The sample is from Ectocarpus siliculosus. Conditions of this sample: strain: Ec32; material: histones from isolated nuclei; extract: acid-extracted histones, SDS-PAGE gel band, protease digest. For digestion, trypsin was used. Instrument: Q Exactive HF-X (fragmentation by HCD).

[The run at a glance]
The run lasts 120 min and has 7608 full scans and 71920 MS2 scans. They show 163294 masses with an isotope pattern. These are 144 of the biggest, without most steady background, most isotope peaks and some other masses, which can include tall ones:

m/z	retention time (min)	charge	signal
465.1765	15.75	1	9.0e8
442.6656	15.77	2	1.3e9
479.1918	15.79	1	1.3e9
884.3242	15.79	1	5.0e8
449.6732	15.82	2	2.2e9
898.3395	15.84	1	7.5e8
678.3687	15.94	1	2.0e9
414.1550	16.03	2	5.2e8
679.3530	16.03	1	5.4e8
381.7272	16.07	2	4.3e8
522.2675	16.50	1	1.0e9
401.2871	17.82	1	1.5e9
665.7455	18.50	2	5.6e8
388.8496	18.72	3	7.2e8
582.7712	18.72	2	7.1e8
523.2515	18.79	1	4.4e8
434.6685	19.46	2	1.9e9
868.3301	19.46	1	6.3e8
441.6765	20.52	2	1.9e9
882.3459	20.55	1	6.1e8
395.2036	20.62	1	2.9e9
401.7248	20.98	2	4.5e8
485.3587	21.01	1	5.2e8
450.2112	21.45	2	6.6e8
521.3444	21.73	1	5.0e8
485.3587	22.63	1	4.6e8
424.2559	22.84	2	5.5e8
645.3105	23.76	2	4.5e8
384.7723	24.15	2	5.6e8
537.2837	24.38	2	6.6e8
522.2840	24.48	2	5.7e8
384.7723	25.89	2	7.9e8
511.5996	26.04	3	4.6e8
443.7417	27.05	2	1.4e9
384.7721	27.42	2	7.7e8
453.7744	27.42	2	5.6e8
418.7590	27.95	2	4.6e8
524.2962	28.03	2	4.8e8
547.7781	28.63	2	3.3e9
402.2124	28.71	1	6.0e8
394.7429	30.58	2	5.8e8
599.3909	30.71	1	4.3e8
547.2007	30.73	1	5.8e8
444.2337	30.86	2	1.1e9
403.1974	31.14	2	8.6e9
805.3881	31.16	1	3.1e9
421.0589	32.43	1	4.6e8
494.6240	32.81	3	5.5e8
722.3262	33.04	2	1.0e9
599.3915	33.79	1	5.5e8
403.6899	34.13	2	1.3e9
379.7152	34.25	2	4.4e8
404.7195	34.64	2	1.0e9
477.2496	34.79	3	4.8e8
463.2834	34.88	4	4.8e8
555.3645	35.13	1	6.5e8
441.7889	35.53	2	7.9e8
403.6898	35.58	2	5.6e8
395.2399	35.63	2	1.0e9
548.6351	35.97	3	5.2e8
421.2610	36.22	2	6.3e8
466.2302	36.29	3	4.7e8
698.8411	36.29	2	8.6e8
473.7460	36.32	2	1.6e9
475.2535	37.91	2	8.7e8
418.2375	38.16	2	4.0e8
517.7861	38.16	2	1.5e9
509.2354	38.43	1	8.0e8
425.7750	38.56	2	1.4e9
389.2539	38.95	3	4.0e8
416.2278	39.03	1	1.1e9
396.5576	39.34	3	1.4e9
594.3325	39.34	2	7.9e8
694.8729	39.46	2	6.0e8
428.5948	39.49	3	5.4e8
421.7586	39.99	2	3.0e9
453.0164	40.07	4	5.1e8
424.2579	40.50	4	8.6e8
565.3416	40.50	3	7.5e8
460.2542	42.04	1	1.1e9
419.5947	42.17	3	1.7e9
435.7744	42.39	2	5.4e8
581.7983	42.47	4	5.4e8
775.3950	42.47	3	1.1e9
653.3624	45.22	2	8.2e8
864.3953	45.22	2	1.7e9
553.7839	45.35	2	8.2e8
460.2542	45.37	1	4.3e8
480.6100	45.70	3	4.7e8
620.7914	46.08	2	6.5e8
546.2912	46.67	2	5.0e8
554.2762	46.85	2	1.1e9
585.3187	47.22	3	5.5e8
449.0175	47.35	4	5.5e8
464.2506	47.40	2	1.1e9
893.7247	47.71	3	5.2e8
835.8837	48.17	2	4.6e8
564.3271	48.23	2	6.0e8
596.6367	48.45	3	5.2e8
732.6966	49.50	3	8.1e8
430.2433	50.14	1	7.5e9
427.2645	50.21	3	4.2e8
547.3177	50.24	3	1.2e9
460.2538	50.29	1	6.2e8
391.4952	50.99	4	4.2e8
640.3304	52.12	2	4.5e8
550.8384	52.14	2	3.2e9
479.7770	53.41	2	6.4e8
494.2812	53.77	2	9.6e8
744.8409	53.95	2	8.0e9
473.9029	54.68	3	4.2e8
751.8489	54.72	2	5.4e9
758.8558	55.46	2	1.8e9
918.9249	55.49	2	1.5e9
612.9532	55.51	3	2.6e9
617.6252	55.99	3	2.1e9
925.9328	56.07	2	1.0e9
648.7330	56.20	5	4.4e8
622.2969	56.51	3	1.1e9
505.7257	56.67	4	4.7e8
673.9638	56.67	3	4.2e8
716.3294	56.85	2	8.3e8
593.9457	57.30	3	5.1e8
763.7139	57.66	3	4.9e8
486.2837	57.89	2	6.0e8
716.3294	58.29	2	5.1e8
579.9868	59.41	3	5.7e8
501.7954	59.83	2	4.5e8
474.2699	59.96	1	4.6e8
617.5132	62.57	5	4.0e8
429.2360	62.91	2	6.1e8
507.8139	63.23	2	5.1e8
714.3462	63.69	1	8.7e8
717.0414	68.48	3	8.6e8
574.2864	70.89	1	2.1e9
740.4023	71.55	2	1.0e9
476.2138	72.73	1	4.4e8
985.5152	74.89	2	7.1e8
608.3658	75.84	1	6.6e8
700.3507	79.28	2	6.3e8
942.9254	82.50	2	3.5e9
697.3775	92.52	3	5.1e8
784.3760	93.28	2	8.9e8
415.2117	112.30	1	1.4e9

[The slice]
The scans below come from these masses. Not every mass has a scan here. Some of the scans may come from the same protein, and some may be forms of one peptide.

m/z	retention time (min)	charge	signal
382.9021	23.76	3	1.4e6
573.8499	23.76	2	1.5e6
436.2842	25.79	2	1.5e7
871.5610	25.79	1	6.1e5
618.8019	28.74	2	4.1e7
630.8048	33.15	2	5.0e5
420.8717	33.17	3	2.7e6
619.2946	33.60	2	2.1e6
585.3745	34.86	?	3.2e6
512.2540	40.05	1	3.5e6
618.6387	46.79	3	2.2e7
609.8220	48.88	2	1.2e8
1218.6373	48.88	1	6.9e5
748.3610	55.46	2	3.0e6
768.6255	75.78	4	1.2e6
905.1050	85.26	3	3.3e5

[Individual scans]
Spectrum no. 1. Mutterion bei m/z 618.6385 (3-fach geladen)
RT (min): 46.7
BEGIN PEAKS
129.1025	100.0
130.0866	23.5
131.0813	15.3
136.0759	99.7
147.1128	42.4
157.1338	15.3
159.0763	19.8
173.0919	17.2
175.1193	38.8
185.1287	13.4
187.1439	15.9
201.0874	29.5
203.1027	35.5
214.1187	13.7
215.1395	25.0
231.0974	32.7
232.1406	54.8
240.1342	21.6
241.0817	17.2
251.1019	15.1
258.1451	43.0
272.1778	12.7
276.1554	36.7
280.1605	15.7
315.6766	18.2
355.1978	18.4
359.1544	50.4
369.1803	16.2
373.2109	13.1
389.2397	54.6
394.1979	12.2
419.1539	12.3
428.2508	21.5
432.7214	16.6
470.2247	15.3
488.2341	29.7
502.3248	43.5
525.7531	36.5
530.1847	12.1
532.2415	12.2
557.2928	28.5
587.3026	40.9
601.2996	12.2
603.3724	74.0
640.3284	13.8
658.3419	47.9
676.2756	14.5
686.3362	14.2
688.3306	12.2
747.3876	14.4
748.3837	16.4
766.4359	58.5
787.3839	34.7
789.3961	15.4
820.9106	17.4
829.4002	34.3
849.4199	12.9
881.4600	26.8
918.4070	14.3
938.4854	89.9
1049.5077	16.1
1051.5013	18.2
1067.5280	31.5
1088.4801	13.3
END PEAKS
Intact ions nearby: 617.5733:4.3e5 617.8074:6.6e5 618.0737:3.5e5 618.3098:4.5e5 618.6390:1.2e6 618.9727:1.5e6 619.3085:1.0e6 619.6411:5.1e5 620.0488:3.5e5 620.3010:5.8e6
Candidate sequences:
#1 TEKEVAEEGDYTLLEK | 0.99
From: RxLR effector protein (Esi_0022_0100, D8LIG5)
Ions assigned:
y1-H2O+: 129.1025
Imm-Y: 136.0759
y8+: 938.4854
y5+: 603.3724
y6+: 766.4359
y3+: 389.2397
b6+: 658.3419
y4+: 502.3248
y2-H2O+: 258.1451
y1+: 147.1128
b5+: 587.3026
y2+: 276.1554
y9-NH3++: 525.7531
a2+: 203.1027
b7+: 787.3839
b2+: 231.0974
y9+: 1067.5280
b4+: 488.2341
int. AE: 201.0874
y7+: 881.4600
int. TL: 215.1395
y1-NH3+: 130.0866
int. KEVA: 428.2508
int. AE-CO: 173.0919
y7-NH3++: 432.7214
y9-H2O+: 1049.5077
int. TL-CO: 187.1439
b4-H2O+: 470.2247
b6-H2O+: 640.3284
b10+: 1088.4801
b7++: 394.1979

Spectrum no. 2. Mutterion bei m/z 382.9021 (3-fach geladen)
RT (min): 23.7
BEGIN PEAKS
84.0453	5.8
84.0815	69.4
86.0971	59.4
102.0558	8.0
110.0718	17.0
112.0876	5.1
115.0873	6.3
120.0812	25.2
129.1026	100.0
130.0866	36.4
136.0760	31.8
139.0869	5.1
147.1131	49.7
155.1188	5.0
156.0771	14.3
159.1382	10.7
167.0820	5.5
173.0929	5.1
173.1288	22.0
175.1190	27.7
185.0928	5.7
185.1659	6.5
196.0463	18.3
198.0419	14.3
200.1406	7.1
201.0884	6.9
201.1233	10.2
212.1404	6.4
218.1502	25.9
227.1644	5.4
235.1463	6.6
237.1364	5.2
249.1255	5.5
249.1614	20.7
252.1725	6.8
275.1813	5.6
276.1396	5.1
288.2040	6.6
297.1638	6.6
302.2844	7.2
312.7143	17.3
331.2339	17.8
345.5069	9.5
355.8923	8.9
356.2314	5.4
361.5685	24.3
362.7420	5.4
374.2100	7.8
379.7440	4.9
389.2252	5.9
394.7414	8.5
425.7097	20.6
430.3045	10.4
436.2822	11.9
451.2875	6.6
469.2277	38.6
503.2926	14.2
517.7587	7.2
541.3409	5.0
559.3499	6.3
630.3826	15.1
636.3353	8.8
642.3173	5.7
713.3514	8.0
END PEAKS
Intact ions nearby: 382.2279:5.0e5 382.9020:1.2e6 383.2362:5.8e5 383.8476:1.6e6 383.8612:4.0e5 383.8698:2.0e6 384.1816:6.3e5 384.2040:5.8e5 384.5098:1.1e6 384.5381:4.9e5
Candidate sequences:
#1 M[Oxidation]KLKAEVLAK | 0.99
From: RxLR effector protein (Esi_0022_0100, D8LIG5)
Ions assigned:
y1-H2O+: 129.1026
Imm-K-NH3: 84.0815
Imm-L/I: 86.0971
y1+: 147.1131
y1-NH3+: 130.0866
y2+: 218.1502
parent-CH4SO+++: 361.5685
y3+: 331.2339
y6+: 630.3826
y8++: 436.2822
y4+: 430.3045
y2-NH3+: 201.1233
Imm-E: 102.0558
y2-H2O+: 200.1406
b2-CH4SO+: 212.1404
y5+: 559.3499
b3+: 389.2252
Imm-E-H2O: 84.0453
b2+: 276.1396
y5-H2O+: 541.3409
y7++: 379.7440

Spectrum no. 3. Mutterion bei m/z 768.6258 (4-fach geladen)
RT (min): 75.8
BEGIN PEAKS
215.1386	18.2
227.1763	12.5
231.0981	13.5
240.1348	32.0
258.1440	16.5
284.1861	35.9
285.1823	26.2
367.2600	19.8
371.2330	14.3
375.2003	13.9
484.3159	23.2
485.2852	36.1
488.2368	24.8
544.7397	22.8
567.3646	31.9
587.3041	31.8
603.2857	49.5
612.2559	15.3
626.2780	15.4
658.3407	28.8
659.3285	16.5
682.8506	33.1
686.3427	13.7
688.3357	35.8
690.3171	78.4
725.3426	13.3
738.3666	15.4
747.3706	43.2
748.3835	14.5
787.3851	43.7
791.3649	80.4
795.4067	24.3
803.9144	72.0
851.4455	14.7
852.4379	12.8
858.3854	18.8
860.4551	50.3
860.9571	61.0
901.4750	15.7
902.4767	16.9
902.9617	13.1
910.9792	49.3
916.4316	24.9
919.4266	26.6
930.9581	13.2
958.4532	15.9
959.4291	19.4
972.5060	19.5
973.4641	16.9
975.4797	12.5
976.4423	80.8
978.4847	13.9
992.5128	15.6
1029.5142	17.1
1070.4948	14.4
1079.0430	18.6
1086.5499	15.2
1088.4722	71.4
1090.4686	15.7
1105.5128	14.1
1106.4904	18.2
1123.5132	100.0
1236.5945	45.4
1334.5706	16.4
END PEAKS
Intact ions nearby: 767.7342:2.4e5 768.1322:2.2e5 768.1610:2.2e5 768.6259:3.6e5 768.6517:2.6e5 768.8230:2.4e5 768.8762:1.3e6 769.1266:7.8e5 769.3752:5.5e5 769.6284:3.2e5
Relative to scan 1, the neutral mass is about 1217.58 Da heavier. The peaks in common include scan 1's b2+, b4+, b5+, b6+, b7+ and b10+.
Candidate sequences:
#1 TEKEVAEEGDYTLLEKIFGQTSNNAER | 0.99
From: RxLR effector protein (Esi_0022_0100, D8LIG5)
Ions assigned:
y10+: 1123.5132
y9+: 976.4423
y7+: 791.3649
y6+: 690.3171
y14++: 803.9144
b10+: 1088.4722
y15++ isotope: 860.9571
y15++: 860.4551
y5+: 603.2857
y16++: 910.9792
y11+: 1236.5945
b7+: 787.3851
y13++: 747.3706
y12++: 682.8506
int. EK-H2O: 240.1348
b5+: 587.3041
b6+: 658.3407
y8+: 919.4266
b8+: 916.4316
b4+: 488.2368
y14-NH3++: 795.4067
int. LLEK: 484.3159
b10++: 544.7397
int. TL: 215.1386
y10-NH3+: 1106.4904
int. EK: 258.1440
b12-H2O+: 1334.5706
y17++: 992.5128
b11++: 626.2780
y13-H2O++: 738.3666
y15-H2O++: 851.4455
y10-H2O+: 1105.5128
y3+: 375.2003
b2+: 231.0981
int. LL: 227.1763

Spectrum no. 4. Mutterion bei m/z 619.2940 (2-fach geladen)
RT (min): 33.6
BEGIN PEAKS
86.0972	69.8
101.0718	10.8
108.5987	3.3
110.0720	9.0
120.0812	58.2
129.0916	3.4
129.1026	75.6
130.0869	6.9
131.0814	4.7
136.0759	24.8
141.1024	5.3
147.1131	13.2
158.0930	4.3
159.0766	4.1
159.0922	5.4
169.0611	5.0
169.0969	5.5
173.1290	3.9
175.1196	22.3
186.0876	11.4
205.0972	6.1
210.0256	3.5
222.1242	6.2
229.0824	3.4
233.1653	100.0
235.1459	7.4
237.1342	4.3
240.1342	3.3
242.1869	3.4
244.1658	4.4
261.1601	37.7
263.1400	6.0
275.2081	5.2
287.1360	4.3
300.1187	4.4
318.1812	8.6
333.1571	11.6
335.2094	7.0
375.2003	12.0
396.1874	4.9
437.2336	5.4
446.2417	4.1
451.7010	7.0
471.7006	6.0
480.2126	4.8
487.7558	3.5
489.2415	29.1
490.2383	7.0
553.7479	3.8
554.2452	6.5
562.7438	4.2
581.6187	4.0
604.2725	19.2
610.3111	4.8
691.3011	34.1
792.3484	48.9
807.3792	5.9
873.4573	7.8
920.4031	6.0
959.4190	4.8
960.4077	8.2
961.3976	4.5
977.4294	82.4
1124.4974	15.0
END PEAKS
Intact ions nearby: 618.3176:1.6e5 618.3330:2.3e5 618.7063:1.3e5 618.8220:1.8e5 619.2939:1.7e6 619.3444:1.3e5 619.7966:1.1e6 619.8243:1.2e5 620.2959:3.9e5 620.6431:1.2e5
Candidate sequences:
#1 IFGQTSN[Deamidated]NAER | 0.95
From: RxLR effector protein (Esi_0022_0100, D8LIG5)
Ions assigned:
a2+: 233.1653
y9+: 977.4294
Imm-L/I: 86.0972
Imm-F: 120.0812
y7+: 792.3484
b2+: 261.1601
y6+: 691.3011
y4+: 489.2415
y1+: 175.1196
y5+: 604.2725
y10+: 1124.4974
y3+: 375.2003
int. FGQ: 333.1571
int. GQ: 186.0876
Imm-Q: 101.0718
b3+: 318.1812
y9-NH3+: 960.4077
y8-H2O++: 451.7010
int. FG: 205.0972
y8+: 920.4031
y9-H2O+: 959.4190
y9-H2O++: 480.2126
y2-NH3+: 287.1360
y1-NH3+: 158.0930
b4+: 446.2417
y10-H2O++: 553.7479

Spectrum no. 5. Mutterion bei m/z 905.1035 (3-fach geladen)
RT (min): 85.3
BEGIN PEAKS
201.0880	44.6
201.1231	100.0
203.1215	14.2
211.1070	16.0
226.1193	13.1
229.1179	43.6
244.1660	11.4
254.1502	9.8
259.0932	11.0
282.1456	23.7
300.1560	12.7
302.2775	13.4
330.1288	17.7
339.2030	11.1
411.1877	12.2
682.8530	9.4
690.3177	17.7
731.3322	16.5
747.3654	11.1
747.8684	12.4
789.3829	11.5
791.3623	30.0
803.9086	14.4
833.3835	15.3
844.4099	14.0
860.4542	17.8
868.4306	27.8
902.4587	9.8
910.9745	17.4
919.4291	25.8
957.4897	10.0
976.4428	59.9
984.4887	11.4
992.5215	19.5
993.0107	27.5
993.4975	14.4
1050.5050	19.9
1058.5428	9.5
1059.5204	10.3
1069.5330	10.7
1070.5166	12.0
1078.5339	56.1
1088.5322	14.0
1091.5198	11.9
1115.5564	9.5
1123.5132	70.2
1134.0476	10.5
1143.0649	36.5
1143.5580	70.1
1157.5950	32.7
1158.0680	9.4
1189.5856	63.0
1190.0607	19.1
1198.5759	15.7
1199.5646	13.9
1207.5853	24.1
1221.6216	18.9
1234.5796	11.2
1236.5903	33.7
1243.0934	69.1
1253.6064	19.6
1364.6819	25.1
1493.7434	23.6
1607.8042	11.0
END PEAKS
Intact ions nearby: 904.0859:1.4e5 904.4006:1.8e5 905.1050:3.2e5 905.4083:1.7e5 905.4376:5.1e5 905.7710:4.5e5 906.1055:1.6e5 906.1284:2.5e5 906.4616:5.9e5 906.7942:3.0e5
Against scan 3, the neutral mass is about 358.19 Da lighter. Recurring here: scan 3's y10+, y11+, y12++, y13++, y14++, y15++, y16++ and y17++. Moved by the same mass: that scan's b5+ to 229.1179 (b2+ here), b6+ to 300.1560 (b3+ here).
Candidate sequences:
#1 EVAEEGDYTLLEKIFGQTSNNAER | 0.99
From: RxLR effector protein (Esi_0022_0100, D8LIG5)
Ions assigned:
a2+: 201.1231
y10+: 1123.5132
y20++ isotope: 1143.5580
y22++: 1243.0934
y9+: 976.4428
y19++: 1078.5339
int. AE: 201.0880
b2+: 229.1179
y20++: 1143.0649
y11+: 1236.5903
y7+: 791.3623
y8+: 919.4291
y12+: 1364.6819
y21++: 1207.5853
b3-H2O+: 282.1456
y13+: 1493.7434
y17++: 992.5215
y15++: 860.4542
y6+: 690.3177
int. AEE: 330.1288
y16++: 910.9745
b2-H2O+: 211.1070
y21-H2O++: 1198.5759
y14++: 803.9086
b3+: 300.1560
y13++ isotope: 747.8684
b4-H2O+: 411.1877
y22-NH3++: 1234.5796
y13++: 747.3654
int. EE: 259.0932
y19-H2O++: 1069.5330
y20-H2O++: 1134.0476
y16-NH3++: 902.4587
y12++: 682.8530

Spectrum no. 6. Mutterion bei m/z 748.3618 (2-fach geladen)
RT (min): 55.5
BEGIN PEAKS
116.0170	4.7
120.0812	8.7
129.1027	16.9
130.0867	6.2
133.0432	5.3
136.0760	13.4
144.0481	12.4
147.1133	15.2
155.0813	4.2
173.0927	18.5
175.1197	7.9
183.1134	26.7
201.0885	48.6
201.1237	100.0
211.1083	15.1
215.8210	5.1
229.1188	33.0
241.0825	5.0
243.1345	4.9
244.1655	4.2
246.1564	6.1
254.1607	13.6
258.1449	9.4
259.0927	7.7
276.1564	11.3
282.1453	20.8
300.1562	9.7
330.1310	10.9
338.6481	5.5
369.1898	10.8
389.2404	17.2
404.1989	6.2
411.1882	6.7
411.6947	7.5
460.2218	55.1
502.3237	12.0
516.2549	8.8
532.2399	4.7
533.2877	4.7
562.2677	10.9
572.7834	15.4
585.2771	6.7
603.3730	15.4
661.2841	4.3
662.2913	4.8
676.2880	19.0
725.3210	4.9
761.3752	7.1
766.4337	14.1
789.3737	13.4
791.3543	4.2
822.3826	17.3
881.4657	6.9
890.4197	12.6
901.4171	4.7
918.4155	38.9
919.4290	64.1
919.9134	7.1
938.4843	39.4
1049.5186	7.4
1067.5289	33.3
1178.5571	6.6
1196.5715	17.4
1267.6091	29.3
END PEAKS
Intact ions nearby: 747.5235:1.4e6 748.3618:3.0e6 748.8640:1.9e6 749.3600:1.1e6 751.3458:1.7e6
Relative to scan 1, the neutral mass is about 358.18 Da lighter. The peaks in common include that scan's y2+, y3+, y4+, y5+, y6+, y7+, y8+ and y9+. Moved by the same mass: that scan's b5+ to 229.1188 (b2+ here), b6+ to 300.1562 (b3+ here).
Candidate sequences:
#1 EVAEEGDYTLLEK | 0.99
From: RxLR effector protein (Esi_0022_0100, D8LIG5)
Ions assigned:
a2+: 201.1237
int. AE: 201.0885
y8+: 938.4843
y9+: 1067.5289
b2+: 229.1188
y11+: 1267.6091
b3-H2O+: 282.1453
int. AE-CO: 173.0927
y10+: 1196.5715
y3+: 389.2404
y1-H2O+: 129.1027
y5+: 603.3730
y1+: 147.1133
b2-H2O+: 211.1083
y6+: 766.4337
Imm-Y: 136.0760
y4+: 502.3237
y2+: 276.1564
int. AEE: 330.1310
b3+: 300.1562
y2-H2O+: 258.1449
int. EE: 259.0927
y9-H2O+: 1049.5186
y7+: 881.4657
b4-H2O+: 411.1882
y10-H2O+: 1178.5571
y1-NH3+: 130.0867
int. EE-H2O: 241.0825
int. LE: 243.1345

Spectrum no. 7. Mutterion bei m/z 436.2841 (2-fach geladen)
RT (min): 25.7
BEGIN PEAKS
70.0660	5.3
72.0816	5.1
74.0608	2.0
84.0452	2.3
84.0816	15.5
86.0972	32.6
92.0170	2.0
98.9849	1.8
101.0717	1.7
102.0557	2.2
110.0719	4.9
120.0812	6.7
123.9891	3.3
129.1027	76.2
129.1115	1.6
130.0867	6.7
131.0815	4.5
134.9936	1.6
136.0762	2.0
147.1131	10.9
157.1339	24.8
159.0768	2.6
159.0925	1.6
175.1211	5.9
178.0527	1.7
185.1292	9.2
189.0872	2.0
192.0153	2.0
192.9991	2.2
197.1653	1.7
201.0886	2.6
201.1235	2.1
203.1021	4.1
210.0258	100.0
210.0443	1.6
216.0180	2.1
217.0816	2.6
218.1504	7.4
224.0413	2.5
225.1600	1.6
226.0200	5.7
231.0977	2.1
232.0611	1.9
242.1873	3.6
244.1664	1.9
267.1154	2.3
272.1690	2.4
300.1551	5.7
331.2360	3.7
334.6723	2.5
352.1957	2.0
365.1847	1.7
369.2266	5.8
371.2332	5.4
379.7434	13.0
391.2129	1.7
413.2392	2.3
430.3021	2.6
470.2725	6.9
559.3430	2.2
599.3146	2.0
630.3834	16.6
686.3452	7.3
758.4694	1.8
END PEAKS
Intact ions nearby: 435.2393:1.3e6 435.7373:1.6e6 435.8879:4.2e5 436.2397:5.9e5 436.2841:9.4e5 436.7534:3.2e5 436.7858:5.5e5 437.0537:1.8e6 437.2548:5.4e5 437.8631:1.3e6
Against scan 2, the neutral mass is about 275.13 Da lighter. Shared peaks include that scan's y1+, y2+, y3+, y4+, y5+, y6+ and y7++.
Candidate sequences:
#1 LKAEVLAK | 0.99
From: RxLR effector protein (Esi_0022_0100, D8LIG5)
Ions assigned:
y1-H2O+: 129.1027
Imm-L/I: 86.0972
y6+: 630.3834
Imm-K-NH3: 84.0816
y7++: 379.7434
y1+: 147.1131
y2+: 218.1504
y1-NH3+: 130.0867
int. AEV: 300.1551
y7-NH3++: 371.2332
Imm-V: 72.0816
y3+: 331.2360
b2+: 242.1873
y4+: 430.3021
int. AEVL: 413.2392
Imm-E-H2O: 84.0452
Imm-E: 102.0557
y5+: 559.3430
y2-NH3+: 201.1235
y7+: 758.4694
b2-NH3+: 225.1600

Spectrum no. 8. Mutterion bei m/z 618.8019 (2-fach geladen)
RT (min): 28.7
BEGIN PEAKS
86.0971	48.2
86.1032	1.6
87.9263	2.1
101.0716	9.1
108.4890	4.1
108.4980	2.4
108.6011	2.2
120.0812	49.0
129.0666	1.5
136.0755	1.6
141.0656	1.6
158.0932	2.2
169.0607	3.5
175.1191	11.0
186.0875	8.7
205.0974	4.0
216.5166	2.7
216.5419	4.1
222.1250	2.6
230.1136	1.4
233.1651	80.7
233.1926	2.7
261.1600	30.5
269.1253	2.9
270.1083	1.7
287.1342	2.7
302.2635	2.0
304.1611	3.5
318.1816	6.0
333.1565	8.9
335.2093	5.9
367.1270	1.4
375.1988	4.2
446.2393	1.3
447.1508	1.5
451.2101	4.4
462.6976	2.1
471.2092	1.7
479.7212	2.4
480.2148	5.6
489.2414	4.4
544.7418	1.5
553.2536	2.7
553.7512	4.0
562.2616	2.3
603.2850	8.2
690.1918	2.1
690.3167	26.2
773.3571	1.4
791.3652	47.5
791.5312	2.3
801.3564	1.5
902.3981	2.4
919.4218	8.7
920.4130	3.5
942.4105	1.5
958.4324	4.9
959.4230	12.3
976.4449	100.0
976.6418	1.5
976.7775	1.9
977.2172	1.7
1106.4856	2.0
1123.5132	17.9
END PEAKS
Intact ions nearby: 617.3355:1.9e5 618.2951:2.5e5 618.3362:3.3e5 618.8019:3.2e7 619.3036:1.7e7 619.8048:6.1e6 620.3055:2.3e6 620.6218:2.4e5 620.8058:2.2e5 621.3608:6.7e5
Compared with scan 4, this peptide measures about 0.98 Da lighter. Shared peaks include scan 4's b2+, b3+, b4+, y1+, y3+ and y4+. Moved by the same mass: that scan's y5+ to 603.2850, y6+ to 690.3167, y7+ to 791.3652, y8+ to 919.4218, y9+ to 976.4449.
Candidate sequences:
#1 IFGQTSNNAER | 0.99
From: RxLR effector protein (Esi_0022_0100, D8LIG5)
Ions assigned:
y9+: 976.4449
a2+: 233.1651
Imm-F: 120.0812
Imm-L/I: 86.0971
y7+: 791.3652
b2+: 261.1600
y6+: 690.3167
y10+: 1123.5132
y9-NH3+: 959.4230
y1+: 175.1191
Imm-Q: 101.0716
int. FGQ: 333.1565
y8+: 919.4218
int. GQ: 186.0875
y5+: 603.2850
b3+: 318.1816
y9-NH3++: 480.2148
y9-H2O+: 958.4324
y8-H2O++: 451.2101
y4+: 489.2414
y3+: 375.1988
y10-NH3++: 553.7512
int. FG: 205.0974
y2+: 304.1611
y10-H2O++: 553.2536
y2-NH3+: 287.1342
y9-H2O++: 479.7212
y8-NH3+: 902.3981
y10++: 562.2616
y1-NH3+: 158.0932
y10-NH3+: 1106.4856
y7-H2O+: 773.3571
int. QT: 230.1136
b4+: 446.2393

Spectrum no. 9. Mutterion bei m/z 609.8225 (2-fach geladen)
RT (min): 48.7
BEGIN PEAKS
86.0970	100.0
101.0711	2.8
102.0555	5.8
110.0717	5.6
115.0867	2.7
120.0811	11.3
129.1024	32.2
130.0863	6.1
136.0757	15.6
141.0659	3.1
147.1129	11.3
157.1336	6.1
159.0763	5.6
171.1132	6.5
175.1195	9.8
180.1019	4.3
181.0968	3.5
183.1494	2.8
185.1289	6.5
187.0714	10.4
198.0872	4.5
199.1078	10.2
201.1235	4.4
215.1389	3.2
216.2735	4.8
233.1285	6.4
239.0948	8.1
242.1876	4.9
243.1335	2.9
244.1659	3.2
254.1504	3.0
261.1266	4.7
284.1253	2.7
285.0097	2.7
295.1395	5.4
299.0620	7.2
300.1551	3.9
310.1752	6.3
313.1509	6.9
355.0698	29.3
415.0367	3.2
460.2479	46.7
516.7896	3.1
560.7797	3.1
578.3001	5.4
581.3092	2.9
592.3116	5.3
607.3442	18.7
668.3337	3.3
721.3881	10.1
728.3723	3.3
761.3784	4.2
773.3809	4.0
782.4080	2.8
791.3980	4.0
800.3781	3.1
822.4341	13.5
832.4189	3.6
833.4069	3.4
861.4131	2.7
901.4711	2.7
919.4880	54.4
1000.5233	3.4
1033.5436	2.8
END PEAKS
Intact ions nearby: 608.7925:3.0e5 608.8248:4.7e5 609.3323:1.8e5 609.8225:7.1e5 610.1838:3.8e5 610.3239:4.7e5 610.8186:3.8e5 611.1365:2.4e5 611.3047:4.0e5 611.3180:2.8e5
Candidate sequences:
#1 ADIPTNPSLYK | 0.99
From: RxLR effector protein (Esi_0022_0100, D8LIG5)
Ions assigned:
Imm-L/I: 86.0970
y8+: 919.4880
y8++: 460.2479
y1-H2O+: 129.1024
y5+: 607.3442
Imm-Y: 136.0757
y7+: 822.4341
y1+: 147.1129
b2+: 187.0714
int. PT: 199.1078
y6+: 721.3881
int. PTN: 313.1509
int. PT-CO: 171.1132
y2+: 310.1752
y1-NH3+: 130.0863
a2+: 159.0763
int. PTN-H2O: 295.1395
int. SL: 201.1235
b3+: 300.1551
int. PT-H2O: 181.0968
y9++: 516.7896
y8-H2O+: 901.4711

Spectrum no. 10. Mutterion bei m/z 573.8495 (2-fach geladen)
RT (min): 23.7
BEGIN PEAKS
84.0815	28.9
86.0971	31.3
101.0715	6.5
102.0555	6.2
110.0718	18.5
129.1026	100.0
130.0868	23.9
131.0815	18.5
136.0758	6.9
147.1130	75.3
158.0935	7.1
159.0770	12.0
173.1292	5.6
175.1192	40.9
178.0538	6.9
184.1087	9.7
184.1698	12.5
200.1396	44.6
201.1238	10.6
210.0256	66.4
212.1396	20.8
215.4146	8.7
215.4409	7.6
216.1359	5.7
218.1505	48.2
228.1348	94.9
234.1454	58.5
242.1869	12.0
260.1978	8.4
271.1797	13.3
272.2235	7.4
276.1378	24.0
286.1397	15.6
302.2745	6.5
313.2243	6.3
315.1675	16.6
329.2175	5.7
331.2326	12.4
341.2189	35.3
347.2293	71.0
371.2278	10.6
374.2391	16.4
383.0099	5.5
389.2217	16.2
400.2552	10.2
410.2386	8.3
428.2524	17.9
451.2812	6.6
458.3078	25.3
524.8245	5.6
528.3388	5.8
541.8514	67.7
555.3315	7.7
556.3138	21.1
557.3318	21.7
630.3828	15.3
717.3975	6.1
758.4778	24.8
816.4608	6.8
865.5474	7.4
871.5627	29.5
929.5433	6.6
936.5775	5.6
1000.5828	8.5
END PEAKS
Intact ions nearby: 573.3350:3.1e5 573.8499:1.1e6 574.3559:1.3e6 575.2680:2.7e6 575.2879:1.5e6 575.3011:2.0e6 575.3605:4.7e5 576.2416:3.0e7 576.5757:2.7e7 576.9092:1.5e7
The same neutral mass as scan 2, at another charge and at about the same time. Shared peaks include scan 2's b2+, b3+, y1+, y2+, y3+ and y6+.
Candidate sequences:
#1 M[Oxidation]KLKAEVLAK | 0.99
From: RxLR effector protein (Esi_0022_0100, D8LIG5)
Ions assigned:
y1-H2O+: 129.1026
y1+: 147.1130
parent-CH4SO++: 541.8514
y2+: 218.1505
y2-H2O+: 200.1396
Imm-L/I: 86.0971
y8+: 871.5627
Imm-K-NH3: 84.0815
y7+: 758.4778
b2+: 276.1378
y1-NH3+: 130.0868
b2-CH4SO+: 212.1396
int. KAEV: 428.2524
b3+: 389.2217
y6+: 630.3828
y3+: 331.2326
y7-NH3++: 371.2278
y2-NH3+: 201.1238
b9+: 1000.5828
b8-CH4SO+: 865.5474
b7+: 816.4608
b8+: 929.5433
y3-H2O+: 313.2243
Imm-E: 102.0555
b6+: 717.3975

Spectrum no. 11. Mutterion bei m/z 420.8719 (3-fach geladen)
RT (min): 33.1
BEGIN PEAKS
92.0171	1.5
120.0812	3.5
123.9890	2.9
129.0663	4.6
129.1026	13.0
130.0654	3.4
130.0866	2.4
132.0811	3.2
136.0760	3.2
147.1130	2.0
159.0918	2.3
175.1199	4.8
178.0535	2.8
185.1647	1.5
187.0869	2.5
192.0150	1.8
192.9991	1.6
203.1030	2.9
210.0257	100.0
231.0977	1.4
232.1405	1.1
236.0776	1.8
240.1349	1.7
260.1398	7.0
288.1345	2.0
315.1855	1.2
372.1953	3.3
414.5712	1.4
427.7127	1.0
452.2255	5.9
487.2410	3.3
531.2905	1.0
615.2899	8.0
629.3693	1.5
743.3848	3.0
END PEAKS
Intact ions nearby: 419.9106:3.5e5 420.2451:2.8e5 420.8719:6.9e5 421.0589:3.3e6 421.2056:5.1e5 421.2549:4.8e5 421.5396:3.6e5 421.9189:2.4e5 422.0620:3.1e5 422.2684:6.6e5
Candidate sequences:
#1 TWTEKYGYGR | 0.99
From: RxLR effector protein (Esi_0022_0100, D8LIG5)
Ions assigned:
y5+: 615.2899
a2+: 260.1398
y4+: 452.2255
y1+: 175.1199
y6++: 372.1953
y8++: 487.2410
Imm-Y: 136.0760
y6+: 743.3848
Imm-W: 159.0918
b2+: 288.1345
y2+: 232.1405
y7-H2O++: 427.7127

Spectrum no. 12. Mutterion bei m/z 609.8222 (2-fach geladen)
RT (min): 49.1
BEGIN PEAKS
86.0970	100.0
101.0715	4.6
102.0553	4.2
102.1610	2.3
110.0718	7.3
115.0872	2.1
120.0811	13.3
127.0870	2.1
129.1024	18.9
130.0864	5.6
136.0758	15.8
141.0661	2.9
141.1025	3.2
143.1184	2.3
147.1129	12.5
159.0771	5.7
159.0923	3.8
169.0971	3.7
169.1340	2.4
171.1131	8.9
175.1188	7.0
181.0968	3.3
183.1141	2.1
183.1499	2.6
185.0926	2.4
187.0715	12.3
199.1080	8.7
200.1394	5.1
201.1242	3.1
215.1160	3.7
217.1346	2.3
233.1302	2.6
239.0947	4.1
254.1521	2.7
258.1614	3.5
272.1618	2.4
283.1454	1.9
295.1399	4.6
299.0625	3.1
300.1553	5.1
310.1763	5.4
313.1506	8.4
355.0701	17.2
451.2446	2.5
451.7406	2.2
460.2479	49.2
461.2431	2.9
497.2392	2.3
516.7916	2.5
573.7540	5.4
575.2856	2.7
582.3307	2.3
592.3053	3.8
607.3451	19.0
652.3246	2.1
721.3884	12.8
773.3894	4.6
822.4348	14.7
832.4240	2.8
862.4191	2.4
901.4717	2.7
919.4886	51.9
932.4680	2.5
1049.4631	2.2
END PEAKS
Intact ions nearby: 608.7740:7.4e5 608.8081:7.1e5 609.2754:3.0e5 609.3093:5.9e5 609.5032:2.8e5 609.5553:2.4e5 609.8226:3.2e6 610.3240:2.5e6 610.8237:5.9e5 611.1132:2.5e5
Same precursor as scan 9 and at about the same time. Shared peaks include that scan's y1+, y2+, y5+, y6+, y7+, y8+, y8++ and y9++.
Candidate sequences:
#1 ADIPTNPSLYK | 0.99
From: RxLR effector protein (Esi_0022_0100, D8LIG5)
Ions assigned:
Imm-L/I: 86.0970
y8+: 919.4886
y8++: 460.2479
y5+: 607.3451
y1-H2O+: 129.1024
Imm-Y: 136.0758
y7+: 822.4348
y6+: 721.3884
y1+: 147.1129
b2+: 187.0715
int. PT-CO: 171.1131
int. PT: 199.1080
int. PTN: 313.1506
a2+: 159.0771
y1-NH3+: 130.0864
y2+: 310.1763
b3+: 300.1553
int. PTN-H2O: 295.1399
int. PT-H2O: 181.0968
int. SL: 201.1242
int. PSLY: 461.2431
y8-H2O+: 901.4717
y9++: 516.7916
y8-H2O++: 451.2446
int. PS: 185.0926
a3+: 272.1618
int. PTNPS: 497.2392
int. SL-H2O: 183.1141

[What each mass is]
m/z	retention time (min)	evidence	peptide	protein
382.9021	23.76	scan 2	M[Oxidation]KLKAEVLAK	RxLR effector protein (D8LIG5)
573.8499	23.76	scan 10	M[Oxidation]KLKAEVLAK	RxLR effector protein (D8LIG5)
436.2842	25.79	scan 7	LKAEVLAK	RxLR effector protein (D8LIG5)
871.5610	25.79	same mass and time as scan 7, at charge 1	LKAEVLAK	RxLR effector protein (D8LIG5)
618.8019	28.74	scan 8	IFGQTSNNAER	RxLR effector protein (D8LIG5)
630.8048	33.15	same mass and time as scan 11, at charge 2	TWTEKYGYGR	RxLR effector protein (D8LIG5)
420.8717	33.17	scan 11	TWTEKYGYGR	RxLR effector protein (D8LIG5)
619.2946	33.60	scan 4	IFGQTSN[Deamidated]NAER	RxLR effector protein (D8LIG5)
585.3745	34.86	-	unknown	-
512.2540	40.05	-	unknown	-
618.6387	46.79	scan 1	TEKEVAEEGDYTLLEK	RxLR effector protein (D8LIG5)
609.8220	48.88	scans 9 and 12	ADIPTNPSLYK	RxLR effector protein (D8LIG5)
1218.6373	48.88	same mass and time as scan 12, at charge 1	ADIPTNPSLYK	RxLR effector protein (D8LIG5)
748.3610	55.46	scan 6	EVAEEGDYTLLEK	RxLR effector protein (D8LIG5)
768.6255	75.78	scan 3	TEKEVAEEGDYTLLEKIFGQTSNNAER	RxLR effector protein (D8LIG5)
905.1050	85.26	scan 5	EVAEEGDYTLLEKIFGQTSNNAER	RxLR effector protein (D8LIG5)

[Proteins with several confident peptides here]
- Scans 1, 2, 3, 4, 5, 6, 7, 8, 9, 10, 11 and 12: 9 peptides of RxLR effector protein (Esi_0022_0100, D8LIG5). These scans cover residues 77-134 of its 232 residues.